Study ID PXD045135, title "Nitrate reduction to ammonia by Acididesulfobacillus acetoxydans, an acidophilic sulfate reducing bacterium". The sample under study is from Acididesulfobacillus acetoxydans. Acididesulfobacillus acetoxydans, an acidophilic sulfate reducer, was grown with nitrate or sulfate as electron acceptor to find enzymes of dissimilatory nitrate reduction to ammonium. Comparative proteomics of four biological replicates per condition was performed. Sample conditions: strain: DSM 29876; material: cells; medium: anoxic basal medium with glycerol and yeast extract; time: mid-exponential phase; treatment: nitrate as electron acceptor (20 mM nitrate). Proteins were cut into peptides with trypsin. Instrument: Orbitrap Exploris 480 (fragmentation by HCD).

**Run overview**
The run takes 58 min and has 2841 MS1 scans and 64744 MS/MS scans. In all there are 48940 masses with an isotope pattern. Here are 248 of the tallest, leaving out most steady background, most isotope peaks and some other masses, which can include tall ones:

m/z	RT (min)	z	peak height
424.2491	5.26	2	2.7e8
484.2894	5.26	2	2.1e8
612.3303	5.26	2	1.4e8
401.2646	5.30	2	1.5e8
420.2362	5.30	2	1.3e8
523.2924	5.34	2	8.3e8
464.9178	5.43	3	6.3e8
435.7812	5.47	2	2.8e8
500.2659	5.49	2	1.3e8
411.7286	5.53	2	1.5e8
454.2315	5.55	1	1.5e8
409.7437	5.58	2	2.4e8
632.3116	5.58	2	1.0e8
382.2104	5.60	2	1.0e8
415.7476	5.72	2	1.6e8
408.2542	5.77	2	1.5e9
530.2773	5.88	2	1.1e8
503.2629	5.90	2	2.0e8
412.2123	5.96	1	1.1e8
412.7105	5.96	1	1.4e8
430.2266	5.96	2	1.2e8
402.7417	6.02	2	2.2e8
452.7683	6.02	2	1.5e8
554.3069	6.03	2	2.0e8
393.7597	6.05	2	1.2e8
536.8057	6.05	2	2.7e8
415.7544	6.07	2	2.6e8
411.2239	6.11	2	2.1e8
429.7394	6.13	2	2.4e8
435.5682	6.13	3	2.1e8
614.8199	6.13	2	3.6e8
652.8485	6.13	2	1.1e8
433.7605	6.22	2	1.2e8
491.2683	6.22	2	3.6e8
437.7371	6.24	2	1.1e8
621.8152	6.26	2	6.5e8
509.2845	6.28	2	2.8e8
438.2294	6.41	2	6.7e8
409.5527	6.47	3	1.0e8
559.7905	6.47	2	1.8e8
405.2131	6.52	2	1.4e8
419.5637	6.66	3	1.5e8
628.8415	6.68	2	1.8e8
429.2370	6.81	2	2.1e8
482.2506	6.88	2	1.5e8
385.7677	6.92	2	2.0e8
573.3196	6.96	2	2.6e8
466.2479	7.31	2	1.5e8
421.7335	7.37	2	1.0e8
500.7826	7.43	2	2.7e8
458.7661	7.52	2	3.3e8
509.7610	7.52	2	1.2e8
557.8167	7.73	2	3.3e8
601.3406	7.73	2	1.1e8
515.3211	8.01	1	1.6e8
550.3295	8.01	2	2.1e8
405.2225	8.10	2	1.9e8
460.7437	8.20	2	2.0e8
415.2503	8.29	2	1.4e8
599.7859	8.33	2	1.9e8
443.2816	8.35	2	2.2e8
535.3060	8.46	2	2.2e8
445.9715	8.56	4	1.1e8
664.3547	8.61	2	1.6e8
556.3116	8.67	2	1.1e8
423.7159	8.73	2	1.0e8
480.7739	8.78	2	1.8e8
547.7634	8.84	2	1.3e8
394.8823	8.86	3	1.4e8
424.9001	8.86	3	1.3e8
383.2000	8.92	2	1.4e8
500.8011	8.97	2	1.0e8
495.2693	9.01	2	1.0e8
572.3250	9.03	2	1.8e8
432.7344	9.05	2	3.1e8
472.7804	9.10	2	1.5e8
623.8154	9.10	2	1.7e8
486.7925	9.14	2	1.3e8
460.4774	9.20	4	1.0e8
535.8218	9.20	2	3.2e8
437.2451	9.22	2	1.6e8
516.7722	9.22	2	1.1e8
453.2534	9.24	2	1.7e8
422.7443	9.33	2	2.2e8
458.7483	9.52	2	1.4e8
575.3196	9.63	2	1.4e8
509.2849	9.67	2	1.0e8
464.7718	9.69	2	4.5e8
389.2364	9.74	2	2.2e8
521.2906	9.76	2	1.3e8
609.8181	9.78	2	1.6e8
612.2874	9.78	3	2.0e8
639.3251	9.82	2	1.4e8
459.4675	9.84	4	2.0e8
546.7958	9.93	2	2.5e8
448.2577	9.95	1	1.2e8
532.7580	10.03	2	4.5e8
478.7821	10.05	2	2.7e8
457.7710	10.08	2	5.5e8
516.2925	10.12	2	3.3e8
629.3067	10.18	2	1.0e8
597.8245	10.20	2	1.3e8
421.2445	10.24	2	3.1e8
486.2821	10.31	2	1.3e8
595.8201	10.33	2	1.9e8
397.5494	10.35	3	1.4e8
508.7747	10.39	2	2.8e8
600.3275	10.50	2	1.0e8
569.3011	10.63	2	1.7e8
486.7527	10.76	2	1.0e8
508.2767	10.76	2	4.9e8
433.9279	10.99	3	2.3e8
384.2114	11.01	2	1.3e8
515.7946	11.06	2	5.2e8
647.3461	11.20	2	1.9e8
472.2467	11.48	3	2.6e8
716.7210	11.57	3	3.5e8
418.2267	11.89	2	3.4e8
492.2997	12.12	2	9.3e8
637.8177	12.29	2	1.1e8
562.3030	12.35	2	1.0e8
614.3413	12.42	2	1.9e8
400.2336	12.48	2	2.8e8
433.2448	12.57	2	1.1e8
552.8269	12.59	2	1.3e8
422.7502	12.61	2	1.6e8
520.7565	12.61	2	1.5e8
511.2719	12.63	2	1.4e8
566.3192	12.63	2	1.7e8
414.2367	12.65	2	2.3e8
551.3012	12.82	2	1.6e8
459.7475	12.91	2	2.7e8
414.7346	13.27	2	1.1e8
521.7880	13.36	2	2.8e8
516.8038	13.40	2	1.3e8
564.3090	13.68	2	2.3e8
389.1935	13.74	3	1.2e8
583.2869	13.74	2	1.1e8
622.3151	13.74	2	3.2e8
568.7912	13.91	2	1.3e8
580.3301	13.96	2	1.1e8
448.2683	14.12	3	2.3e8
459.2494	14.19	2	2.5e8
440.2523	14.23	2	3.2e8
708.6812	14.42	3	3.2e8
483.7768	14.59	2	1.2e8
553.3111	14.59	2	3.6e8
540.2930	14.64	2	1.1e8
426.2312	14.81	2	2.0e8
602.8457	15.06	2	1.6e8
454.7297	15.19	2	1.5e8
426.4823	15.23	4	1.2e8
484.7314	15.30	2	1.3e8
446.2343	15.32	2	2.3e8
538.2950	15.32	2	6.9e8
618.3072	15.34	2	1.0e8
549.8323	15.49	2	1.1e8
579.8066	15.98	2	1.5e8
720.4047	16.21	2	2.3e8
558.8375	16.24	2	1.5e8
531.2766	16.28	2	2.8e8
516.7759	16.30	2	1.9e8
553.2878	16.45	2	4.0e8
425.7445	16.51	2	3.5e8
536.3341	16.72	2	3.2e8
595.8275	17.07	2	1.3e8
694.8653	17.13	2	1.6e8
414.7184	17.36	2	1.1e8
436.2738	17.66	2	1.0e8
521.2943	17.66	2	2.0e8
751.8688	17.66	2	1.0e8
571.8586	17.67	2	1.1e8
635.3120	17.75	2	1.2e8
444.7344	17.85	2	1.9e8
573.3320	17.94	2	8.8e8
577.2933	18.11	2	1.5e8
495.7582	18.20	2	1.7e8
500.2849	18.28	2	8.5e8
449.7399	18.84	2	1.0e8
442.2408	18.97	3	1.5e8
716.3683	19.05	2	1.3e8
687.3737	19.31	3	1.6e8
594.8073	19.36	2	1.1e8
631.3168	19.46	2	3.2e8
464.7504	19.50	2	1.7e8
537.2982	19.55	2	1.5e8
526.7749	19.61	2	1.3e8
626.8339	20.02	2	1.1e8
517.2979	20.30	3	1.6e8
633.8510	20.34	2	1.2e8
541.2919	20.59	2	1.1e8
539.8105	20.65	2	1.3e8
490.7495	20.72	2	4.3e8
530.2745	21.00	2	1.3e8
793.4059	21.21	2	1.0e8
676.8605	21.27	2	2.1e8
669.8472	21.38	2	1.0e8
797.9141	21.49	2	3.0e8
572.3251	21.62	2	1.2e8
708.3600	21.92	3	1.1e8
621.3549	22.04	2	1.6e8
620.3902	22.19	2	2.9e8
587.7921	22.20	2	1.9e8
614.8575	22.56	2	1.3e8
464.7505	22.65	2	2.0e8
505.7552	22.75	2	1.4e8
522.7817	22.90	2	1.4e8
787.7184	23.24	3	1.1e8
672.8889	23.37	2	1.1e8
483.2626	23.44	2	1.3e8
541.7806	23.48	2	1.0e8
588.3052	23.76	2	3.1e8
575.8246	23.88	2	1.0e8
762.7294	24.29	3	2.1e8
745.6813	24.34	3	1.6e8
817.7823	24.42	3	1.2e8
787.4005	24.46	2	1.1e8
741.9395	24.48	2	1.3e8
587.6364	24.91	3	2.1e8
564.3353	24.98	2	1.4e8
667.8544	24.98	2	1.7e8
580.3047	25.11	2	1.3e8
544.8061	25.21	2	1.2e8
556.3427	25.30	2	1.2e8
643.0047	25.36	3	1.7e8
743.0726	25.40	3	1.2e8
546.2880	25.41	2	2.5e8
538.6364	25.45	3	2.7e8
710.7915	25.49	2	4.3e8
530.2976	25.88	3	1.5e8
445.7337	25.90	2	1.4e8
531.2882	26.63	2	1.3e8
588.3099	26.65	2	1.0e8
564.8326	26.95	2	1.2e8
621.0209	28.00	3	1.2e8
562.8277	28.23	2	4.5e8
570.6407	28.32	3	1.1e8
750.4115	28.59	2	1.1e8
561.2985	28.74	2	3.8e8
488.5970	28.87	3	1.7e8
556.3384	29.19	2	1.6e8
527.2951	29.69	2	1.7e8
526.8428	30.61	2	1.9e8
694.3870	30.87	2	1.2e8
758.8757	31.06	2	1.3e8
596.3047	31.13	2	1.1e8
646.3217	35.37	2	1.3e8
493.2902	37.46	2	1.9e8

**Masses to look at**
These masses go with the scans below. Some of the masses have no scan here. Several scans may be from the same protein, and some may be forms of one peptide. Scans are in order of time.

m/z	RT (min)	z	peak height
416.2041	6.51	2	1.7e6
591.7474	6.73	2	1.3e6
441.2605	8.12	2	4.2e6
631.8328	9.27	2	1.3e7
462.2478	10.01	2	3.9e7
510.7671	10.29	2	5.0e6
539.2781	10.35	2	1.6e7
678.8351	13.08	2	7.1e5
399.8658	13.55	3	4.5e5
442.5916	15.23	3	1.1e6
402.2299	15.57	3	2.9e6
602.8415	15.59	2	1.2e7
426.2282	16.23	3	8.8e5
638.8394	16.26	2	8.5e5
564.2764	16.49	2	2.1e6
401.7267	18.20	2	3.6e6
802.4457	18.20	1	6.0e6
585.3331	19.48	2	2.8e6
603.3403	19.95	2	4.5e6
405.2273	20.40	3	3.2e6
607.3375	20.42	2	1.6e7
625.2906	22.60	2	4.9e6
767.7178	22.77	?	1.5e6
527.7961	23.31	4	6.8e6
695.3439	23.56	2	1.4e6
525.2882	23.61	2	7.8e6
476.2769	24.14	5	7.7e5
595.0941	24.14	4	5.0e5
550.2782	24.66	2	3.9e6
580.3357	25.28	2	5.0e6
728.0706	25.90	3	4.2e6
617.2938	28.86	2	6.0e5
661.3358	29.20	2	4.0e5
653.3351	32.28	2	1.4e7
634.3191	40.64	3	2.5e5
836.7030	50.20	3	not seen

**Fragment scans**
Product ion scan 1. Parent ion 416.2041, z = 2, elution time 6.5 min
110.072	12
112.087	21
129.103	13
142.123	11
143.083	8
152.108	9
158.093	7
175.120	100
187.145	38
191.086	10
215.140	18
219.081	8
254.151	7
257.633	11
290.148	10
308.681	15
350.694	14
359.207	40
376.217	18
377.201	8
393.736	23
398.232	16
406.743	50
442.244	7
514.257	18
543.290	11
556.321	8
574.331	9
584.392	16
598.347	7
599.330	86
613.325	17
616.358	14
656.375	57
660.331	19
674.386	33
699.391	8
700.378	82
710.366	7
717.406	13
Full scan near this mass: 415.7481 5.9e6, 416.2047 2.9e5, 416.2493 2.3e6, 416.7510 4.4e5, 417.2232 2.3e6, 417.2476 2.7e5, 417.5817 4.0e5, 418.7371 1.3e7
Matched peaks: y1 +R (175.120) | y3 +AM (377.201) | y4 +H (514.257) | y4 2+ (257.633) | y5 +V (613.325) | b2 +SM (219.081) | y1-NH3 (158.093) | a2 (191.086) | immonium H (110.072) | immonium R-NH3 (112.087)
Leading candidate: SMVHAMR
Posterior probability: 95%

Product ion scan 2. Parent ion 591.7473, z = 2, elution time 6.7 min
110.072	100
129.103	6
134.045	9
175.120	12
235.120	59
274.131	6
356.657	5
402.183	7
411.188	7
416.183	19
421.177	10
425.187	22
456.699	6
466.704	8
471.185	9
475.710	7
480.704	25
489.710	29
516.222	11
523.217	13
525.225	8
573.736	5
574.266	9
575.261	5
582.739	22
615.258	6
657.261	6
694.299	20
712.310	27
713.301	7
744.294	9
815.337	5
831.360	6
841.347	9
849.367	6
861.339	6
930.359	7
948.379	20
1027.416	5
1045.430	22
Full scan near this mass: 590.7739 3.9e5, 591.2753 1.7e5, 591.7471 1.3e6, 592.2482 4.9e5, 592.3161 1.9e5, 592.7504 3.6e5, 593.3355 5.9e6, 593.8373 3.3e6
Matched peaks: y1 +D (134.045) | y4 +HEA (471.185) | y8 (861.339) | y9 +S (948.379) | y10 +P (1045.430) | y10 2+ (523.217) | b2 +HP (235.120) | b7 (712.310) | b7 2+ (356.657) | b8 +H (849.367) | b8 2+ (425.187) | b9 2+ +E (489.710) | b10 2+ +A (525.225) | y9-H2O (930.359) | y10-H2O (1027.416) | b7-H2O (694.299) | b8-H2O (831.360) | b8-H2O 2+ (416.183) | b9-H2O 2+ (480.704) | b10-H2O 2+ (516.222) | parent-H2O 2+ (582.739) | immonium H (110.072)
Leading candidate: HPSGFADHEAD
Posterior probability: 99%

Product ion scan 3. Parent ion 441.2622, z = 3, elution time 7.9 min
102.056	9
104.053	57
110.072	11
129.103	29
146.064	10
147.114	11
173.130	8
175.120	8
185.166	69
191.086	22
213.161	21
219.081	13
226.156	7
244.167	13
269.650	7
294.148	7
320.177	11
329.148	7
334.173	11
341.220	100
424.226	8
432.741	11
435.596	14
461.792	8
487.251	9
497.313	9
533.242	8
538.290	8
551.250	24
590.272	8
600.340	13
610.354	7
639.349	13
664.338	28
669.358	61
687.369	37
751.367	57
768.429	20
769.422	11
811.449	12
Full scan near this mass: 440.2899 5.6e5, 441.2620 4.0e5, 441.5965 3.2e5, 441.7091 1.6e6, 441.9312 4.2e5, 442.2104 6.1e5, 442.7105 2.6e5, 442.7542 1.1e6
Matched peaks: -
Leading candidate: none found

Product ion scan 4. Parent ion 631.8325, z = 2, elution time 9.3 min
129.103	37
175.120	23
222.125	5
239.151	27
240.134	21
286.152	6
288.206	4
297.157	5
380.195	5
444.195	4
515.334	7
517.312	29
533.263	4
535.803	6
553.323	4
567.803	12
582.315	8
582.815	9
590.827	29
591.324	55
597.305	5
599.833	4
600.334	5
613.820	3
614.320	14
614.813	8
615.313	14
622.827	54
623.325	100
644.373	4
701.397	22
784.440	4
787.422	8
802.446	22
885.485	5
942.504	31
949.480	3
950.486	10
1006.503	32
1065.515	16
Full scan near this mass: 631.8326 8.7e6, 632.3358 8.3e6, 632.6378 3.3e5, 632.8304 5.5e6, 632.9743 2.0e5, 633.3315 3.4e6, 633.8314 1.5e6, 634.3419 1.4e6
Matched peaks: y1 +R (175.120) | y2 +L (288.206) | y4 +NL (515.334) | y5 +E (644.373) | y6 +G (701.397) | y7 +T (802.446) | y8 +M[+15.9949] (949.480) | y9 +G (1006.503) | y10 2+ +K (567.803) | y7-H2O (784.440) | y8-CH4SO (885.485) | y9-CH4SO (942.504) | y10-CH4SO 2+ (535.803) | b2-H2O (239.151) | b2-NH3 (240.134) | b3-NH3 (297.157) | b4-NH3 (444.195) | parent-CH4SO 2+ (599.833) | parent-H2O 2+ (622.827) | parent-NH3 2+ (623.325) | parent-CH4SO 2+ isotope (600.334)
Leading candidate: QKGM[+15.9949]TGENLLR
Posterior probability: 99%

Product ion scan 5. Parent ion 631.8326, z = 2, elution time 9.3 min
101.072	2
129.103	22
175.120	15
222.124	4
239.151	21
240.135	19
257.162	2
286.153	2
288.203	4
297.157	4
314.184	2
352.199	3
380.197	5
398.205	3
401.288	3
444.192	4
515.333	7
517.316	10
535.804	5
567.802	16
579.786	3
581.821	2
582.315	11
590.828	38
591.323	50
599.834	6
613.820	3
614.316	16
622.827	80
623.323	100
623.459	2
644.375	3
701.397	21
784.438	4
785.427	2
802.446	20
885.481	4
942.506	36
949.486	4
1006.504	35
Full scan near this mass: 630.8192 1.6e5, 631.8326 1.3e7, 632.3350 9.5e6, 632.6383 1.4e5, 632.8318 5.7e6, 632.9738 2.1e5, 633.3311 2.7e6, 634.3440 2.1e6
The same precursor as scan 4 and at about the same time. Recurring here: that scan's y2, y4, y5, y6, y7, y8, y9 and y10 2+.
Matched peaks: y1 +R (175.120) | y2 +L (288.203) | y3 +L (401.288) | y4 +N (515.333) | y5 +E (644.375) | y6 +G (701.397) | y7 +T (802.446) | y8 +M[+15.9949] (949.486) | y9 +G (1006.504) | y10 2+ +K (567.802) | b2 +QK (257.162) | b3 +G (314.184) | y7-H2O (784.438) | y8-CH4SO (885.481) | y9-CH4SO (942.506) | y10-CH4SO 2+ (535.804) | b2-H2O (239.151) | b2-NH3 (240.135) | b3-NH3 (297.157) | b4-NH3 (444.192) | a1 (101.072) | parent-CH4SO 2+ (599.834) | parent-H2O 2+ (622.827) | parent-NH3 2+ (623.323)
Leading candidate: QKGM[+15.9949]TGENLLR
Posterior probability: 99%

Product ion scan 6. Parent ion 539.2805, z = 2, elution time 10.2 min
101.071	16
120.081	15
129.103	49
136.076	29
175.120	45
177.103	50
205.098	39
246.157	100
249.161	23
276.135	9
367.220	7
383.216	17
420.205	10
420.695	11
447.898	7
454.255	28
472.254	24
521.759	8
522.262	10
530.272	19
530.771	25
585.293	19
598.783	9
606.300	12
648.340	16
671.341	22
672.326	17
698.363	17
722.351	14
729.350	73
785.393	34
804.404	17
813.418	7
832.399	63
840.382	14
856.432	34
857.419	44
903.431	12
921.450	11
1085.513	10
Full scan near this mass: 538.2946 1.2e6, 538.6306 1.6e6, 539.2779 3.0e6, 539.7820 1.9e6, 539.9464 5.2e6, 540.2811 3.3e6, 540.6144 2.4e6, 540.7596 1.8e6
Matched peaks: y1 +R (175.120) | y2 +A (246.157) | y4 +PE (472.254) | b2 +GF (205.098) | b3 +A (276.135) | b6 +SSR (606.300) | b8 +PE (832.399) | b9 +A (903.431) | y6-NH3 (698.363) | y7-NH3 (785.393) | y8-NH3 (856.432) | a2 (177.103) | a8 (804.404) | parent-H2O 2+ (530.272) | immonium F (120.081) | parent-H2O 2+ isotope (530.771)
Leading candidate: GFASSRPEAR
Posterior probability: 99%

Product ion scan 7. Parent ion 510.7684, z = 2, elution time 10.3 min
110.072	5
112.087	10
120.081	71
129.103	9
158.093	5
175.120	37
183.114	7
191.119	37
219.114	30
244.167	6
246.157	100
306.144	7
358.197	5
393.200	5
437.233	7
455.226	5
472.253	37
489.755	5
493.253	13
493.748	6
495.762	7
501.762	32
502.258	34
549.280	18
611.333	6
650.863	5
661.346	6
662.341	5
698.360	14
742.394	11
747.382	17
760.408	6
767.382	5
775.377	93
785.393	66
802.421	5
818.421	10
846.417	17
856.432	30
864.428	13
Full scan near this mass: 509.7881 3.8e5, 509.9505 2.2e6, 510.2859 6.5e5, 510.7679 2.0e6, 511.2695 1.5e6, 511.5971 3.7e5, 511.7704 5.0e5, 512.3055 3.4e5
Relative to scan 6, the neutral mass is about 57.02 Da lighter. Recurring here: scan 6's y1, y2 and y4. Moved by the same mass: scan 6's b3 to 219.114 (b2 here), b6 to 549.280 (b5 here), b8 to 775.377 (b7 here), b9 to 846.417 (b8 here).
Matched peaks: y1 +R (175.120) | y2 +A (246.157) | y4 +PE (472.253) | y6 2+ +SR (358.197) | y7 +S (802.421) | y8 2+ +A (437.233) | b2 +FA (219.114) | b3 +S (306.144) | b5 +SR (549.280) | b7 +PE (775.377) | b8 +A (846.417) | y1-NH3 (158.093) | y4-NH3 (455.226) | y5-NH3 (611.333) | y6-NH3 (698.360) | y7-NH3 (785.393) | y7-NH3 2+ (393.200) | y8-NH3 (856.432) | a2 (191.119) | a7 (747.382) | a8 (818.421) | parent-H2O 2+ (501.762) | parent-NH3 2+ (502.258) | immonium R-NH3 (112.087) | immonium F (120.081)
Leading candidate: FASSRPEAR
Posterior probability: 99%

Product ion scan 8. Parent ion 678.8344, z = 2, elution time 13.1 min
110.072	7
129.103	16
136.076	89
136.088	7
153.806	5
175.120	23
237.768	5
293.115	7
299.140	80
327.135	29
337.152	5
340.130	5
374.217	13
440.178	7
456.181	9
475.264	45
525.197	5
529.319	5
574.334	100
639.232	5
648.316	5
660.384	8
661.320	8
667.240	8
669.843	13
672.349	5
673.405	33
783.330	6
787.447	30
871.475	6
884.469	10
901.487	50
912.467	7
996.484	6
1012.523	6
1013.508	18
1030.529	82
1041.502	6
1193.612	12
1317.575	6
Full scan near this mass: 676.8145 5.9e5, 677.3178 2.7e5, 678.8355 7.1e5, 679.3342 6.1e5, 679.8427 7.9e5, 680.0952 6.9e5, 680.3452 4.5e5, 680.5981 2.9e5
Matched peaks: y1 +R (175.120) | y3 +AQ (374.217) | y4 +T (475.264) | y5 +V (574.334) | y6 +V (673.405) | y7 +N (787.447) | y8 +N (901.487) | y9 +E (1030.529) | y10 +Y (1193.612) | b2 +YY (327.135) | b3 +E (456.181) | b6 +NNV (783.330) | y8-NH3 (884.469) | y9-H2O (1012.523) | y9-NH3 (1013.508) | b5-NH3 (667.240) | a2 (299.140) | int. YE (293.115) | immonium Y (136.076)
Leading candidate: YYENNVVTAQR
Posterior probability: 99%

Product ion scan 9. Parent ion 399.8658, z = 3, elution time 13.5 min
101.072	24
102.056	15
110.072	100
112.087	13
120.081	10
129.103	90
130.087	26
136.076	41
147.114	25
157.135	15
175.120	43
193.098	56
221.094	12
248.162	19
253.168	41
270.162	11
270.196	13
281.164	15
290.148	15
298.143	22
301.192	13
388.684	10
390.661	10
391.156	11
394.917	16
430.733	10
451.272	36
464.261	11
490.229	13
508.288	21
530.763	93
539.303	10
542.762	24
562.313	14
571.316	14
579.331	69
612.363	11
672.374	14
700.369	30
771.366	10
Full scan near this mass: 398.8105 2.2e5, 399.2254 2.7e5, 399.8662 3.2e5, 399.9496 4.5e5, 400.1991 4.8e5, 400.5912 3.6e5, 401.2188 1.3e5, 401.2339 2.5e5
Matched peaks: y1 +R (175.120) | y2 +D (290.148) | y4 +AE (490.229) | y8 2+ (530.763) | b4 2+ (298.143) | immonium E (102.056) | immonium H (110.072) | immonium R-NH3 (112.087)
Leading candidate: HWRDLAEDR
Posterior probability: 85%

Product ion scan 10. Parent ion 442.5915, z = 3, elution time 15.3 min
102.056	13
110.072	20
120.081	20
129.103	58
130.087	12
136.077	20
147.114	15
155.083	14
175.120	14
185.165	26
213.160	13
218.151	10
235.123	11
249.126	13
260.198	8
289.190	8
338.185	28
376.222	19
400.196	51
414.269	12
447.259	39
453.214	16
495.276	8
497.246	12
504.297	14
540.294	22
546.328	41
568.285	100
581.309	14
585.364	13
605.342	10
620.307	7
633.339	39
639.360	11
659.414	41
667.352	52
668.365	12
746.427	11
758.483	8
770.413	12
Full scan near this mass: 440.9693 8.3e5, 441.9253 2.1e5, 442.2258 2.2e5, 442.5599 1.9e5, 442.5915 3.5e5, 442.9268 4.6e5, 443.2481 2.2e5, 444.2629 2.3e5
Matched peaks: y1 +K (147.114) | y2 +A (218.151) | y3 +A (289.190) | y4 +S (376.222) | y5 +A (447.259) | y6 +V (546.328) | y7 +L (659.414) | y8 +V (758.483) | b4 (400.196) | b5 +P (497.246) | b5 2+ (249.126) | b6 +A (568.285) | b7 +V (667.352) | y1-H2O (129.103) | y1-NH3 (130.087) | a6 (540.294) | a7 (639.360) | int. VL-CO (185.165) | int. VL (213.160)
Leading candidate: RAGDPAVLVASAAK
Posterior probability: 99%
Probable second peptide in the scan: RLAYEIKDYR, 3+, precursor 442.91. Ions: y1 (175.120) | y2 (338.185) | y3 (453.214) | b4 (504.297) | y4 (581.309) | b5 (633.339) | b6 (746.427)

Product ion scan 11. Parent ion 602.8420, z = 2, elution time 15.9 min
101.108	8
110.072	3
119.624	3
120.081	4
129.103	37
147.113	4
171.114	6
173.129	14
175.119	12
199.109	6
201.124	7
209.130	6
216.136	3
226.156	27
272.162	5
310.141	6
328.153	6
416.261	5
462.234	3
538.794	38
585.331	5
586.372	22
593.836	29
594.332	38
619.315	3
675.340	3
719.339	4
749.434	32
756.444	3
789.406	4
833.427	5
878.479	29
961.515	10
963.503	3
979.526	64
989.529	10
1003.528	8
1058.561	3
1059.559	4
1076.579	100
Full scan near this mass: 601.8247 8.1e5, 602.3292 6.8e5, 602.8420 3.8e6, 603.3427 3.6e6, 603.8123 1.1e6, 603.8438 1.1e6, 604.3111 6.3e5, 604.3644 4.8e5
Matched peaks: y1 +R (175.119) | y3 +QL (416.261) | y5 +GI (586.372) | y6 +Y (749.434) | y7 +E (878.479) | y8 +T (979.526) | y9 +P (1076.579) | y9 2+ (538.794) | b2 +KP (226.156) | b5 +TEY (619.315) | y8-H2O (961.515) | y9-H2O (1058.561) | y9-NH3 (1059.559) | b2-NH3 (209.130) | a1 (101.108) | parent-H2O 2+ (593.836) | parent-NH3 2+ (594.332) | int. GI (171.114) | int. PT (199.109) | int. PTE-H2O (310.141) | int. PTE (328.153) | int. YGIQ (462.234)
Leading candidate: KPTEYGIQLR
Posterior probability: 99%

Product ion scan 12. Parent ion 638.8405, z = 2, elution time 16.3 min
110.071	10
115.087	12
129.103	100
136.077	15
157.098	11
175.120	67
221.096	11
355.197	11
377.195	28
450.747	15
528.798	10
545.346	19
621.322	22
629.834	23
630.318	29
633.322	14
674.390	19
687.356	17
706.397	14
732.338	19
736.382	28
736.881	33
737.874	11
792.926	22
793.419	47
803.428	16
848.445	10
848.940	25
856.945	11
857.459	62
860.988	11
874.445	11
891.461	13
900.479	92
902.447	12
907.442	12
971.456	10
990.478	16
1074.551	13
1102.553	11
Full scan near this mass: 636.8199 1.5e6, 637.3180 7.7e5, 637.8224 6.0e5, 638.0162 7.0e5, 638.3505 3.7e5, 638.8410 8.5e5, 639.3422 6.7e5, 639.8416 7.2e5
Matched peaks: y1 +R (175.120) | y5 (545.346) | y6 +E (674.390) | y7 +E (803.428) | y8 +P (900.479) | y8 2+ (450.747) | y9 2+ +R (528.798) | b2 +GY (221.096) | b3 +R (377.195) | b6 +PEE (732.338) | b8 +GL (902.447) | b10 +SL (1102.553) | b9-H2O (971.456) | a8 (874.445) | parent-H2O 2+ (629.834) | immonium Y (136.077)
Leading candidate: GYRPEEGLSLR
Posterior probability: 99%

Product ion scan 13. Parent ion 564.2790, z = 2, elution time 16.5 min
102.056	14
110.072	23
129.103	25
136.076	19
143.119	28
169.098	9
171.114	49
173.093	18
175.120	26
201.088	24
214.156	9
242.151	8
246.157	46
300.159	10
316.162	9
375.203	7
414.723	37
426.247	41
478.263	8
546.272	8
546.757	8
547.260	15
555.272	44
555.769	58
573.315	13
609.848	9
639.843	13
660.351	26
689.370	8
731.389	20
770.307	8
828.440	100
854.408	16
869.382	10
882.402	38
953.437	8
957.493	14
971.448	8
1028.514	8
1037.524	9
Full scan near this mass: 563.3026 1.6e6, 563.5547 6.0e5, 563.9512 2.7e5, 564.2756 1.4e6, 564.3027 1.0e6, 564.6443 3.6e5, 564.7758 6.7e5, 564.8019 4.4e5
Matched peaks: -
Leading candidate: no confident match

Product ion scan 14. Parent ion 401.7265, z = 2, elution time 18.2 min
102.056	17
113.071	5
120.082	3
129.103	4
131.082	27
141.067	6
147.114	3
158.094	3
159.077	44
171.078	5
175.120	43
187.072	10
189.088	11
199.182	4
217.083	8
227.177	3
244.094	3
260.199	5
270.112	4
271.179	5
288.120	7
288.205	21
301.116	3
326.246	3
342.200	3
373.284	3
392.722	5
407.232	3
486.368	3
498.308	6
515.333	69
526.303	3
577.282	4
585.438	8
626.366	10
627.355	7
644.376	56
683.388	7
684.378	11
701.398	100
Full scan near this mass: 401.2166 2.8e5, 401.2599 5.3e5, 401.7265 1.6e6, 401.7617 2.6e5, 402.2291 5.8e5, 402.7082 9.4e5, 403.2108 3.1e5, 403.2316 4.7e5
Relative to scan 4, this peptide measures about 460.21 Da lighter. The peaks in common include that scan's y1, y2, y4, y5 and y6.
Matched peaks: y1 +R (175.120) | y2 +L (288.205) | y4 +NL (515.333) | y5 +E (644.376) | y6 +G (701.398) | b2 +TG (159.077) | b3 +E (288.120) | y1-NH3 (158.094) | y2-NH3 (271.179) | y4-NH3 (498.308) | y5-H2O (626.366) | y5-NH3 (627.355) | y6-H2O (683.388) | y6-H2O 2+ (342.200) | b2-H2O (141.067) | b3-H2O (270.112) | a2 (131.082) | parent-H2O 2+ (392.722) | int. GE (187.072) | int. LL-CO (199.182) | int. LL (227.177) | int. EN (244.094) | int. GEN (301.116) | immonium E (102.056)
Leading candidate: TGENLLR
Posterior probability: 99%

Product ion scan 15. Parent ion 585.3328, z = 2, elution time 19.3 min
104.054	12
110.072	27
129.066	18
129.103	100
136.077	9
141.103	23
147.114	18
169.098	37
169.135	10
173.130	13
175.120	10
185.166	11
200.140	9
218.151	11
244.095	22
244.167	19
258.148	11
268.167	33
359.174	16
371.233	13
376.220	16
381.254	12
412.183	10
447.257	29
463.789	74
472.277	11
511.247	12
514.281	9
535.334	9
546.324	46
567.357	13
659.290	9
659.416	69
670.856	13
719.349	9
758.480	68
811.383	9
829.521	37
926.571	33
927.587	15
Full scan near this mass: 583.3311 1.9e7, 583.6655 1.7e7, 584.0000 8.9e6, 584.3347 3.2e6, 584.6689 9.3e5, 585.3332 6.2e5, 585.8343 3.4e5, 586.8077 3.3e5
Compared with scan 10, the neutral mass is about 156.10 Da lighter. Shared peaks include scan 10's y1, y2, y4, y5, y6, y7 and y8. Shifted by that mass: scan 10's b4 to 244.095 (b3 here), b6 to 412.183 (b5 here), b7 to 511.247 (b6 here).
Matched peaks: y1 +K (147.114) | y2 +A (218.151) | y4 +SA (376.220) | y5 +A (447.257) | y6 +V (546.324) | y7 +L (659.416) | y8 +V (758.480) | y9 +A (829.521) | y10 +P (926.571) | y10 2+ (463.789) | b2 +AG (129.066) | b3 +D (244.095) | b5 +PA (412.183) | b6 +V (511.247) | y1-H2O (129.103) | y2-H2O (200.140) | y8-NH3 2+ (371.233) | int. PA-CO (141.103) | int. PA (169.098) | int. VAS (258.148) | int. PAV (268.167) | int. PAVL (381.254)
Leading candidate: AGDPAVLVASAAK
Posterior probability: 99%

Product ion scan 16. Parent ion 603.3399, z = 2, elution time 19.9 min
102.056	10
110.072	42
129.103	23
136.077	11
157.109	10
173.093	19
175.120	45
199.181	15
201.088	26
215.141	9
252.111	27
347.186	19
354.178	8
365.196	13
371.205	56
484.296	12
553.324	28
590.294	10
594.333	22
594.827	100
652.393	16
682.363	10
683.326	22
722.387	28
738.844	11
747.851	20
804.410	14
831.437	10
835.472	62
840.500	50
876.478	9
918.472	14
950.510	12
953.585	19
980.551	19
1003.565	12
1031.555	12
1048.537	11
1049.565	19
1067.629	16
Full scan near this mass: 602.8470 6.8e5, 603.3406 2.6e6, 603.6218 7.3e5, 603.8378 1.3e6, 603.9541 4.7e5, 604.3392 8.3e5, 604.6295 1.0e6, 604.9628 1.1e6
Matched peaks: y1 +R (175.120) | y6 (722.387) | y7 +I (835.472) | y9 +VD (1049.565) | b3 +RVD (371.205) | b7 (831.437) | b8 +S (918.472) | b9 +L (1031.555) | y1-H2O (157.109) | b3-NH3 (354.178) | a9 (1003.565) | parent-H2O 2+ (594.333) | parent-NH3 2+ (594.827) | immonium Y (136.077)
Leading candidate: RVDIPSYSLR
Posterior probability: 99%
Probable second peptide in the scan: AEIEGEMGDSHVGLHAR, 3+, precursor 603.29. Ions: b2 (201.088) | y5 (553.324) | y6 (652.393) | y8 (876.478) | y10 (1048.537)

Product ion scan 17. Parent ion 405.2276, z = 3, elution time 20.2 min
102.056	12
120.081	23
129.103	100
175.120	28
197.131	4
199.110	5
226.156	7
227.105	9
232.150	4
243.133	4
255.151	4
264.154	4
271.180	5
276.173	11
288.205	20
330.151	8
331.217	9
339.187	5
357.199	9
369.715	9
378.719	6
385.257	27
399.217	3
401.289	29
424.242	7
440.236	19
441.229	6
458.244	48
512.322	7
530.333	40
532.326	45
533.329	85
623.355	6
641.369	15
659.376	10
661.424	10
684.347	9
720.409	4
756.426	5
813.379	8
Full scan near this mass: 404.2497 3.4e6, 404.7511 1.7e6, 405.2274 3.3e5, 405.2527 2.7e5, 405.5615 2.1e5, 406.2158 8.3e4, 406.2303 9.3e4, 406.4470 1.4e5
Matched peaks: y1 +R (175.120) | y2 +L (288.205) | y3 +L (401.289) | y4 +E (530.333) | y5 +E (659.376) | y6 +P (756.426) | y6 2+ (378.719) | b2 +KP (226.156) | b3 +M (357.199) | b4 +T (458.244) | b6 +PE (684.347) | b7 +E (813.379) | y2-NH3 (271.180) | y4-H2O (512.322) | y5-H2O (641.369) | y6-H2O 2+ (369.715) | b3-H2O (339.187) | b4-H2O (440.236) | parent-H2O 3+ (399.217) | int. TP (199.110) | int. PE (227.105) | int. PMT (330.151) | immonium E (102.056)
Leading candidate: KPMTPEELLR
Posterior probability: 99%

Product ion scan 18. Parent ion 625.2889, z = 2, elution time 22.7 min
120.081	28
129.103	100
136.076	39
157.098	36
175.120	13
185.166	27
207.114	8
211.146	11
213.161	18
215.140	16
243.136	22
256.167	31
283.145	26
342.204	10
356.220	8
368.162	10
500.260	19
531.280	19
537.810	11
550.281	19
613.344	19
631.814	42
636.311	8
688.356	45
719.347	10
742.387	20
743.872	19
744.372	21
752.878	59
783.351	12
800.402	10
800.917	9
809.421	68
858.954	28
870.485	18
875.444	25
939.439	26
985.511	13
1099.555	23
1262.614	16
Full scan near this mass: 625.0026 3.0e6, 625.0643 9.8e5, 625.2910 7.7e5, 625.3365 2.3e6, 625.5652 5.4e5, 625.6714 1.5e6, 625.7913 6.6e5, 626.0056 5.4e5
Matched peaks: y1 +R (175.120) | y5 (636.311) | y6 +M[+15.9949] (783.351) | y8 +GV (939.439) | b3 +FYG (368.162) | y6-CH4SO (719.347) | y8-CH4SO (875.444) | a2 (283.145) | immonium F (120.081) | immonium Y (136.076)
Leading candidate: FYGVM[+15.9949]EGQFR
Posterior probability: 99%
Probable second peptide in the scan: GVVLELYNDKELSHTR, 3+, precursor 625.00. Ions: b2 (157.098) | b3 (256.167) | y4 (500.260) | y5 (613.344) | y6 (742.387) | y7 (870.485) | y8 (985.511) | y9 (1099.555) | y10 (1262.614)

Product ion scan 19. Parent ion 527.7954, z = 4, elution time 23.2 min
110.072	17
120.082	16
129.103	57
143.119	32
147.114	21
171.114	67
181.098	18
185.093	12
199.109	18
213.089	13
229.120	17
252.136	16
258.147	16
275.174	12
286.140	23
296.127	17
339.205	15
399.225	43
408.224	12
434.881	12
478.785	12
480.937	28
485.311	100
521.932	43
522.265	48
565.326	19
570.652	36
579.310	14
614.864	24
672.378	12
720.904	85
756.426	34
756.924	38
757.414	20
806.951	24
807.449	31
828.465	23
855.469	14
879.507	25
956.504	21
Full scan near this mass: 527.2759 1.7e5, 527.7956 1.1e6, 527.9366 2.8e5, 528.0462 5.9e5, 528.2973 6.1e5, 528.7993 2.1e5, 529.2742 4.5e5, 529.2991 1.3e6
Matched peaks: y1 +K (147.114) | y2 +Q (275.174) | y4 +PL (485.311) | y8 (879.507) | y10 2+ +HL (565.326) | y11 2+ +V (614.864) | y12 2+ +D (672.378) | y13 2+ +P (720.904) | y13 3+ (480.937) | y14 2+ +A (756.426) | y15 2+ +T (806.951) | y16 2+ +P (855.469) | y16 3+ (570.652) | b2 +LG (171.114) | b4 +LD (399.225) | y1-H2O (129.103) | y2-NH3 (258.147) | b6-H2O (579.310) | a2 (143.119) | int. PT-H2O (181.098) | int. DP-CO (185.093) | int. PT (199.109) | int. DP (213.089) | int. LD (229.120) | int. GLD (286.140) | int. PLQ (339.205) | immonium H (110.072) | y14 2+ isotope (756.924) | y15 2+ isotope (807.449)
Leading candidate: LGLDPTAPDVHLGHTVPLQK
Posterior probability: 99%

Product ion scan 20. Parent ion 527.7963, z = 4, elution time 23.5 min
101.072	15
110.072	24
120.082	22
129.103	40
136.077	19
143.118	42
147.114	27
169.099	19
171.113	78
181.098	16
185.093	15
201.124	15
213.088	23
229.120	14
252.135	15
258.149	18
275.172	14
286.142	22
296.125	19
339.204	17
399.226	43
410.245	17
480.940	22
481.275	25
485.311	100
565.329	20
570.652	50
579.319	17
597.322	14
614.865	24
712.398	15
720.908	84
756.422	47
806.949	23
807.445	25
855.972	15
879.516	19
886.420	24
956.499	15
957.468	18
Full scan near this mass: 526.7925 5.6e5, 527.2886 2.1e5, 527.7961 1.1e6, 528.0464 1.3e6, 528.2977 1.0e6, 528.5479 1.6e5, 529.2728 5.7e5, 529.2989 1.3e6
The same precursor as scan 19 and at about the same time. Shared peaks include scan 19's y8, y10 2+, y11 2+, y13 2+, y13 3+, y14 2+, y15 2+ and y16 3+.
Matched peaks: y1 +K (147.114) | y2 +Q (275.172) | y4 +PL (485.311) | y8 (879.516) | y10 2+ +HL (565.329) | y11 2+ +V (614.865) | y11 3+ (410.245) | y13 2+ +PD (720.908) | y13 3+ (480.940) | y14 2+ +A (756.422) | y15 2+ +T (806.949) | y16 3+ +P (570.652) | b2 +LG (171.113) | b4 +LD (399.226) | b6 +PT (597.322) | y1-H2O (129.103) | y2-NH3 (258.149) | y13-NH3 2+ (712.398) | b6-H2O (579.319) | a2 (143.118) | int. AP (169.099) | int. DP-CO (185.093) | int. TV (201.124) | int. DP (213.088) | int. LD (229.120) | int. GLD (286.142) | int. PLQ (339.204) | immonium Q (101.072) | immonium H (110.072) | y13 3+ isotope (481.275) | y15 2+ isotope (807.445)
Leading candidate: LGLDPTAPDVHLGHTVPLQK
Posterior probability: 99%

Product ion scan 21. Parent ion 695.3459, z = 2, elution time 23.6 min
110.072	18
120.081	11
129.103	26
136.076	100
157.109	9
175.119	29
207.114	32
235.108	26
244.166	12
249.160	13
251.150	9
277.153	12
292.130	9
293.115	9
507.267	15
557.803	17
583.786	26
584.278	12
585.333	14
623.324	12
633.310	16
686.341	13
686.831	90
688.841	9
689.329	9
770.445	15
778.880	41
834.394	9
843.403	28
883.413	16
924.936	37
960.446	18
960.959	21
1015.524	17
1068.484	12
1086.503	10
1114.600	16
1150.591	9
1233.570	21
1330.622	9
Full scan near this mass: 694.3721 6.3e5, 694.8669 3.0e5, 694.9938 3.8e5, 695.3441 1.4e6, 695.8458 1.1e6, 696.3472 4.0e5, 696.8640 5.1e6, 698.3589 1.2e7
Matched peaks: y1 +R (175.119) | y4 +GQF (507.267) | y9 (1086.503) | y10 +F (1233.570) | b5 (623.324) | b7 +ME (883.413) | b9 +GQ (1068.484) | y1-H2O (157.109) | parent-H2O 2+ (686.341) | parent-NH3 2+ (686.831) | immonium F (120.081) | immonium Y (136.076)
Leading candidate: RFYGVMEGQFR
Posterior probability: 99%

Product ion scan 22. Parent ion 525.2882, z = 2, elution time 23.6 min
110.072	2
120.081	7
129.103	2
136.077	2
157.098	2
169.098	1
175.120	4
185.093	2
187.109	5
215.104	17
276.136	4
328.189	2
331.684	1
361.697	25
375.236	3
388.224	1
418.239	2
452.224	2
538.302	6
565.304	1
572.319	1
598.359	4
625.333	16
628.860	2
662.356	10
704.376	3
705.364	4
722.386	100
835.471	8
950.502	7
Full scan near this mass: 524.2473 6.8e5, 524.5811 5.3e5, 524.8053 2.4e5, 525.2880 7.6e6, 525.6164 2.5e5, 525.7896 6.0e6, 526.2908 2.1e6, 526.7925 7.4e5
Compared with scan 16, this peptide measures about 156.10 Da lighter. The peaks in common include that scan's y1, y6 and y7. Shifted by that mass: that scan's b3 to 215.104 (b2 here).
Matched peaks: y1 +R (175.120) | y3 +SL (375.236) | y4 +Y (538.302) | y5 +S (625.333) | y6 +P (722.386) | y6 2+ (361.697) | y7 +I (835.471) | y7 2+ (418.239) | y8 +D (950.502) | b2 +VD (215.104) | b3 +I (328.189) | y6-H2O (704.376) | y6-NH3 (705.364) | a2 (187.109) | int. PS-CO (157.098) | int. PS (185.093) | immonium Y (136.077)
Leading candidate: VDIPSYSLR
Posterior probability: 99%

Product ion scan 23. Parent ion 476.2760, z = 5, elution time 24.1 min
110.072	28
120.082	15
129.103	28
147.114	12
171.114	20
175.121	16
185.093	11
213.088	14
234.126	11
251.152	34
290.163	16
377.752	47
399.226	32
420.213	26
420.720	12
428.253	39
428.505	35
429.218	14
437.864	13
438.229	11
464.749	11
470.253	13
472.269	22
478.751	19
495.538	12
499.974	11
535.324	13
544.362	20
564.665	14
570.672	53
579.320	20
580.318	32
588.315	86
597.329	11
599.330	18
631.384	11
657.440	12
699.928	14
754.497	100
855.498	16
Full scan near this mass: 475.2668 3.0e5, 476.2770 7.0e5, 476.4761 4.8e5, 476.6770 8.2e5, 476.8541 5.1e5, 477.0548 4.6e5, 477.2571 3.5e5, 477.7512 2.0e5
Against scan 20, this peptide measures about 269.19 Da heavier. The peaks in common include scan 20's b2, b4 and b6. Moved by the same mass, divided by the ion's charge: that scan's y2 to 544.362 (y4 here), y4 to 754.497 (y6 here), y10 2+ to 699.928 (y12 2+ here), y11 3+ to 499.974 (y13 3+ here), y13 2+ to 855.498 (y15 2+ here).
Matched peaks: y1 +R (175.121) | y4 +QKL (544.362) | y5 +L (657.440) | y6 +P (754.497) | y6 2+ (377.752) | y11 2+ (631.384) | y12 2+ +H (699.928) | y13 3+ +V (499.974) | y15 2+ +PD (855.498) | y15 3+ (570.672) | b2 +LG (171.114) | b4 +LD (399.226) | b6 +PT (597.329) | b6-H2O (579.320) | int. DP-CO (185.093) | int. DP (213.088) | int. HL (251.152) | immonium H (110.072)
Leading candidate: LGLDPTAPDVHLGHTVPLQKLR
Posterior probability: 99%

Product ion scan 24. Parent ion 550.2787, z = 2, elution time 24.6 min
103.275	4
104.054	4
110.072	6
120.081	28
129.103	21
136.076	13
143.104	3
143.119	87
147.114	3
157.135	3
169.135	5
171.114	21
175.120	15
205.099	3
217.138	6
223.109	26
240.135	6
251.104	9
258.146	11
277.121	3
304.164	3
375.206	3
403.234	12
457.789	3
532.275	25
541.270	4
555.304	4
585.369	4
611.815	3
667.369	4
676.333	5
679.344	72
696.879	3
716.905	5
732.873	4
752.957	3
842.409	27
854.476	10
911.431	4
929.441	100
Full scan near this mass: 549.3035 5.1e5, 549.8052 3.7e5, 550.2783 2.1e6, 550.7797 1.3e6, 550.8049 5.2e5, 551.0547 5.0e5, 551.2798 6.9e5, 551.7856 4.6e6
Matched peaks: y1 +R (175.120) | y2 +E (304.164) | y3 +V (403.234) | y4 +E (532.275) | y5 +F (679.344) | y6 +Y (842.409) | y7 +S (929.441) | b2 +GI (171.114) | b3 +S (258.146) | y7-H2O (911.431) | b3-H2O (240.135) | a2 (143.119) | parent-H2O 2+ (541.270) | int. SY-CO (223.109) | int. SY (251.104) | int. FE (277.121) | immonium F (120.081) | immonium Y (136.076)
Leading candidate: GISYFEVER
Posterior probability: 99%

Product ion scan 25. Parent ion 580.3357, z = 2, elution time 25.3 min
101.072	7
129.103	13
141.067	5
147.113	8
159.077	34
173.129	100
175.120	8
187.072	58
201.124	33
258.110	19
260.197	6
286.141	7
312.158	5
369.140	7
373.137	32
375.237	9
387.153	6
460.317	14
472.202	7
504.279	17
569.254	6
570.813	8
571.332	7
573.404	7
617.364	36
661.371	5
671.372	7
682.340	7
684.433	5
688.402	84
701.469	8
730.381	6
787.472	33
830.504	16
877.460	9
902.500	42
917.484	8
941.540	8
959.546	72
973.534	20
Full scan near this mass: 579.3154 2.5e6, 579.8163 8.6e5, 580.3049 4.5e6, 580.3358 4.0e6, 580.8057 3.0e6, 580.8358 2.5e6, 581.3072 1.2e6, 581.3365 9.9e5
Matched peaks: y1 +K (147.113) | y2 +L (260.197) | y4 +SI (460.317) | y5 +L (573.404) | y7 +EQ (830.504) | y8 +E (959.546) | b2 +TV (201.124) | y1-H2O (129.103) | y6-NH3 (684.433) | y8-H2O (941.540) | b3-H2O (312.158) | b5-H2O (569.254) | b6-H2O (682.340) | a2 (173.129) | parent-H2O 2+ (571.332) | int. EEQ-H2O (369.140) | int. EEQ (387.153) | immonium Q (101.072)
Leading candidate: TVEEQLSILK
Posterior probability: 99%
Probable second peptide in the scan: DAADVAIESIR, 2+, precursor 580.30. Ions: y1 (175.120) | b2 (187.072) | b3 (258.110) | b4 (373.137) | y3 (375.237) | y4 (504.279) | y5 (617.364) | y6 (688.402) | y7 (787.472) | y8 (902.500) | y9 (973.534)

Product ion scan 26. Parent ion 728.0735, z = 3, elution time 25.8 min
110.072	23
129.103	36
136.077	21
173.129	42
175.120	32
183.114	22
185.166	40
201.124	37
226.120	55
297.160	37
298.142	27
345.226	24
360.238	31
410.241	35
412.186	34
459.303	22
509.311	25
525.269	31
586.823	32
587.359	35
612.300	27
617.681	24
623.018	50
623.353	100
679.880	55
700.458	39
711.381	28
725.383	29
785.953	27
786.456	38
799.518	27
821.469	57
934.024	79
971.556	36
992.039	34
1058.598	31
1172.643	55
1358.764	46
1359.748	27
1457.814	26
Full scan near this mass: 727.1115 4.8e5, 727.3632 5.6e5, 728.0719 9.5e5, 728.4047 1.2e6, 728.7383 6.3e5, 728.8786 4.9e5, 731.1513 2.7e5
Matched peaks: y1 +R (175.120) | y3 +GK (360.238) | y4 +V (459.303) | y5 +Q (587.359) | y6 +L (700.458) | y7 +V (799.518) | y9 +GD (971.556) | y10 +S (1058.598) | y11 +N (1172.643) | y11 2+ (586.823) | y13 +SV (1358.764) | y13 2+ (679.880) | y14 +V (1457.814) | y15 2+ +I (785.953) | y16 2+ +A (821.469) | y18 2+ +PQ (934.024) | y18 3+ (623.018) | b2 +VT (201.124) | b6 (612.300) | b7 +I (725.383) | b2-H2O (183.114) | b3-H2O (298.142) | a2 (173.129) | int. PQ (226.120) | int. PQA (297.160) | int. PQAI (410.241) | int. DPQA (412.186) | int. PQAIV (509.311) | y18 3+ isotope (623.353) | y15 2+ isotope (786.456)
Leading candidate: VTDPQAIVSVNSGDVLQVGKR
Posterior probability: 99%

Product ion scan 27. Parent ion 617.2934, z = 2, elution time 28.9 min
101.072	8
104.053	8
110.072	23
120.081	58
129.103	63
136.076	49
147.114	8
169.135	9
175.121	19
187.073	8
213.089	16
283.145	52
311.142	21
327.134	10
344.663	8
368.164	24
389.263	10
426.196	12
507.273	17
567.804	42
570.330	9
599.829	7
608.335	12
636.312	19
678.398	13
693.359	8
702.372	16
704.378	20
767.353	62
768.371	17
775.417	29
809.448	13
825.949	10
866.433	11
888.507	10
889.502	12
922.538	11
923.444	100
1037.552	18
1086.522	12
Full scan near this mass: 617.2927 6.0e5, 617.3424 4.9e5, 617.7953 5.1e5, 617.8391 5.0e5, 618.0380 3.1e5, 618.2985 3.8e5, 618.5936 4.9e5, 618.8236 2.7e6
Relative to scan 18, this peptide measures about 15.99 Da lighter. The peaks in common include that scan's b3, y1 and y5. Moved by the same mass: that scan's y6 to 767.353, y8 to 923.444.
Matched peaks: y1 +R (175.121) | y4 +GQF (507.273) | y5 +E (636.312) | y6 +M (767.353) | y7 +V (866.433) | y8 +G (923.444) | y9 +Y (1086.522) | b2 +FY (311.142) | b3 +G (368.164) | a2 (283.145) | int. EG (187.073) | immonium Q (101.072) | immonium M (104.053) | immonium F (120.081) | immonium Y (136.076)
Leading candidate: FYGVMEGQFR
Posterior probability: 99%

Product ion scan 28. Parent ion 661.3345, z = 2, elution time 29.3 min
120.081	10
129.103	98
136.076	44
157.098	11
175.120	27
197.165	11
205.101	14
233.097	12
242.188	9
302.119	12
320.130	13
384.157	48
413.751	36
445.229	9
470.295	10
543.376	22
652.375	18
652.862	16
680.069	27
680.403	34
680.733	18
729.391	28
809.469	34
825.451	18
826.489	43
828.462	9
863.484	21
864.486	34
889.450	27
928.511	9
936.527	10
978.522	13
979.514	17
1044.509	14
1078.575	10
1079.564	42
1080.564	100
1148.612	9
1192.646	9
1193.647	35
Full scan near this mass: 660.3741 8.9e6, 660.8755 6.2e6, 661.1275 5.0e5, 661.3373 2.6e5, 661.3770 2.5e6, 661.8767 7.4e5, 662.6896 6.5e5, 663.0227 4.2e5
Matched peaks: y1 +R (175.120) | y7 (889.450) | y7 2+ (445.229) | b2 +TM (233.097) | b3 +S (320.130) | y7-CH4SO (825.451) | b3-H2O (302.119) | a2 (205.101)
Leading candidate: TMSLPDELM[+15.9949]IR
Posterior probability: 90%

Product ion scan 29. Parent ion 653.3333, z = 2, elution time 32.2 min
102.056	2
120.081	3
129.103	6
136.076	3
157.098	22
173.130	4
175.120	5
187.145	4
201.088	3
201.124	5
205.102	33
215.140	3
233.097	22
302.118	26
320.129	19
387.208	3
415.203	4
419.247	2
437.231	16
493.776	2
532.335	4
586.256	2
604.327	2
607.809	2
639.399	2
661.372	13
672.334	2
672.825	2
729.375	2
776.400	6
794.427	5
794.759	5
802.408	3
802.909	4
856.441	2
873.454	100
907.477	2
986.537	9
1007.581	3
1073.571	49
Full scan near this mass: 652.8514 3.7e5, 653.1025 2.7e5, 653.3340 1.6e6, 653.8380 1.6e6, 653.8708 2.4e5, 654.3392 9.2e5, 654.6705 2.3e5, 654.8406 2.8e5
Relative to scan 28, the neutral mass is about 16.00 Da lighter. Shared peaks include that scan's b2, b3 and y1. Moved by the same mass, divided by the ion's charge: scan 28's y7 to 873.454, y7 2+ to 437.231.
Matched peaks: y1 +R (175.120) | y3 +MI (419.247) | y4 +L (532.335) | y5 +E (661.372) | y6 +D (776.400) | y7 +P (873.454) | y7 2+ (437.231) | y8 +L (986.537) | y8 2+ (493.776) | y9 +S (1073.571) | b2 +TM (233.097) | b3 +S (320.129) | b3-H2O (302.118) | b4-H2O (415.203) | a2 (205.102) | int. SL-CO (173.130) | int. SL (201.124) | int. PDELM (586.256) | immonium E (102.056)
Leading candidate: TMSLPDELMIR
Posterior probability: 99%

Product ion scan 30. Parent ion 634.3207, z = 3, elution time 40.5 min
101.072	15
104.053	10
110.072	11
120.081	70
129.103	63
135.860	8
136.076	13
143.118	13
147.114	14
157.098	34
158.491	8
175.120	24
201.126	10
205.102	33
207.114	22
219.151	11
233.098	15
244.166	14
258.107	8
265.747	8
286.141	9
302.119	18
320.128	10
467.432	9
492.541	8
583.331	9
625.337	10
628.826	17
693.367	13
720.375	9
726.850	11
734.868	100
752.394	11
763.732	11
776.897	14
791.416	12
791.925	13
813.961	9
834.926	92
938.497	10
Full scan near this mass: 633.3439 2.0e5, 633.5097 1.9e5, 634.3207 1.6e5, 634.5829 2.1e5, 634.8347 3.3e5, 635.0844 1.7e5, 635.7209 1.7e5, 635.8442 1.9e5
Relative to scan 29, the neutral mass is about 595.29 Da heavier. Recurring here: that scan's b2, b3 and y1. Shifted by that mass, divided by the ion's charge: that scan's y7 2+ to 734.868 (y11 2+ here), y8 2+ to 791.416 (y12 2+ here).
Matched peaks: y1 +R (175.120) | y9 2+ (628.826) | y11 2+ +PD (734.868) | y12 2+ +L (791.416) | y13 2+ +S (834.926) | b2 +TM (233.098) | b3 +S (320.128) | y5-H2O (752.394) | b3-H2O (302.119) | a2 (205.102) | int. SL (201.126) | immonium M (104.053) | immonium F (120.081) | immonium Y (136.076)
Leading candidate: TMSLPDELMIRYFER
Posterior probability: 90%

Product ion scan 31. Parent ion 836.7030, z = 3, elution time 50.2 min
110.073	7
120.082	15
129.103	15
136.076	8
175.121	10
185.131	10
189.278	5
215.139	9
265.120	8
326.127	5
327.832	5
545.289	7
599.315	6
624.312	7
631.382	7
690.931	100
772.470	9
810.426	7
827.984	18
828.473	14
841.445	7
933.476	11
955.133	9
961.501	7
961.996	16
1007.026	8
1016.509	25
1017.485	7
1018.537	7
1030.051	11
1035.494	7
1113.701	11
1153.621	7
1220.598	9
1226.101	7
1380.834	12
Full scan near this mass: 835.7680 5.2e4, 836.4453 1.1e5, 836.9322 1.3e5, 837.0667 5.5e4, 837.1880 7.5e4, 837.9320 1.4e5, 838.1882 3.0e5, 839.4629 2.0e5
Matched peaks: -
Leading candidate: unidentified

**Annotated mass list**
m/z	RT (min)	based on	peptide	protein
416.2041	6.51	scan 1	SMVHAMR	rnpA
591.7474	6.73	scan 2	HPSGFADHEAD	UDP-glucose 4-epimerase (A0A8S0W821)
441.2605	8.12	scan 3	no label	-
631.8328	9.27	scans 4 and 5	QKGM[+15.9949]TGENLLR	rpsD
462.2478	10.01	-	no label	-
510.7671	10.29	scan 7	FASSRPEAR	rpsD
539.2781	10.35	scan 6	GFASSRPEAR	rpsD
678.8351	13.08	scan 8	YYENNVVTAQR	UDP-glucose 4-epimerase (A0A8S0W821)
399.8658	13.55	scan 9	HWRDLAEDR	rnpA
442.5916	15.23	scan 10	RAGDPAVLVASAAK	UDP-glucose 4-epimerase (A0A8S0W821)
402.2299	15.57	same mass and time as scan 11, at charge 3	KPTEYGIQLR	rpsD
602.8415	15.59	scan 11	KPTEYGIQLR	rpsD
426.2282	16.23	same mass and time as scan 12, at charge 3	GYRPEEGLSLR	Actin-like ATPase involved in cell division (A0A8S0XWT7)
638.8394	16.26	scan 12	GYRPEEGLSLR	Actin-like ATPase involved in cell division (A0A8S0XWT7)
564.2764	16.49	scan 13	no label	-
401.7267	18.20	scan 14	TGENLLR	rpsD
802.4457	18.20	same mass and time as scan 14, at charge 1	TGENLLR	rpsD
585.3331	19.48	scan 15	AGDPAVLVASAAK	UDP-glucose 4-epimerase (A0A8S0W821)
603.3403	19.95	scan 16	RVDIPSYSLR	rpsD
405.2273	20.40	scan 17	KPMTPEELLR	tyrS
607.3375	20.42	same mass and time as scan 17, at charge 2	KPMTPEELLR	tyrS
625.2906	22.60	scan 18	FYGVM[+15.9949]EGQFR	rpsD
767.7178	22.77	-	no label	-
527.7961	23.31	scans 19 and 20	LGLDPTAPDVHLGHTVPLQK	tyrS
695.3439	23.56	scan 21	RFYGVMEGQFR	rpsD
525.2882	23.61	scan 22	VDIPSYSLR	rpsD
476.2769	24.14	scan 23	LGLDPTAPDVHLGHTVPLQKLR	tyrS
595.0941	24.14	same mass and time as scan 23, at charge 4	LGLDPTAPDVHLGHTVPLQKLR	tyrS
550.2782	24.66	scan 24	GISYFEVER	rnpA
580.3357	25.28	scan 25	TVEEQLSILK	tyrS
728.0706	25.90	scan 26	VTDPQAIVSVNSGDVLQVGKR	tyrS
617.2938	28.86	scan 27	FYGVMEGQFR	rpsD
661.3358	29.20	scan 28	TMSLPDELM[+15.9949]IR	tyrS
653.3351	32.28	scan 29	TMSLPDELMIR	tyrS
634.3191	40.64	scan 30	TMSLPDELMIRYFER	tyrS
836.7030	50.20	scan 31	no label	-

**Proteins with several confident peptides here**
- Scans 1, 9 and 24: 3 peptides of Ribonuclease P protein component (rnpA, A0A8S0WVS2). These scans cover residues 68-76 and 88-103 of its 113 residues.
- Scans 2, 8, 10 and 15: 4 peptides of UDP-glucose 4-epimerase (DEACI_2065, A0A8S0W821). These scans cover residues 88-98, 281-294 and 322-332 of its 332 residues.
- Scans 4, 5, 6, 7, 11, 14, 16, 18, 21, 22 and 27: 9 peptides of Small ribosomal subunit protein uS4 (rpsD, A0A8S0XVB0). These scans cover residues 50-59, 66-76, 85-95, 109-118 and 132-141 of its 209 residues.
- Scans 17, 19, 20, 23, 25, 26, 28, 29 and 30: 7 peptides of Tyrosine--tRNA ligase (tyrS, A0A8S0XV30). These scans cover residues 60-69, 99-120, 151-160, 309-323 and 436-456 of its 463 residues.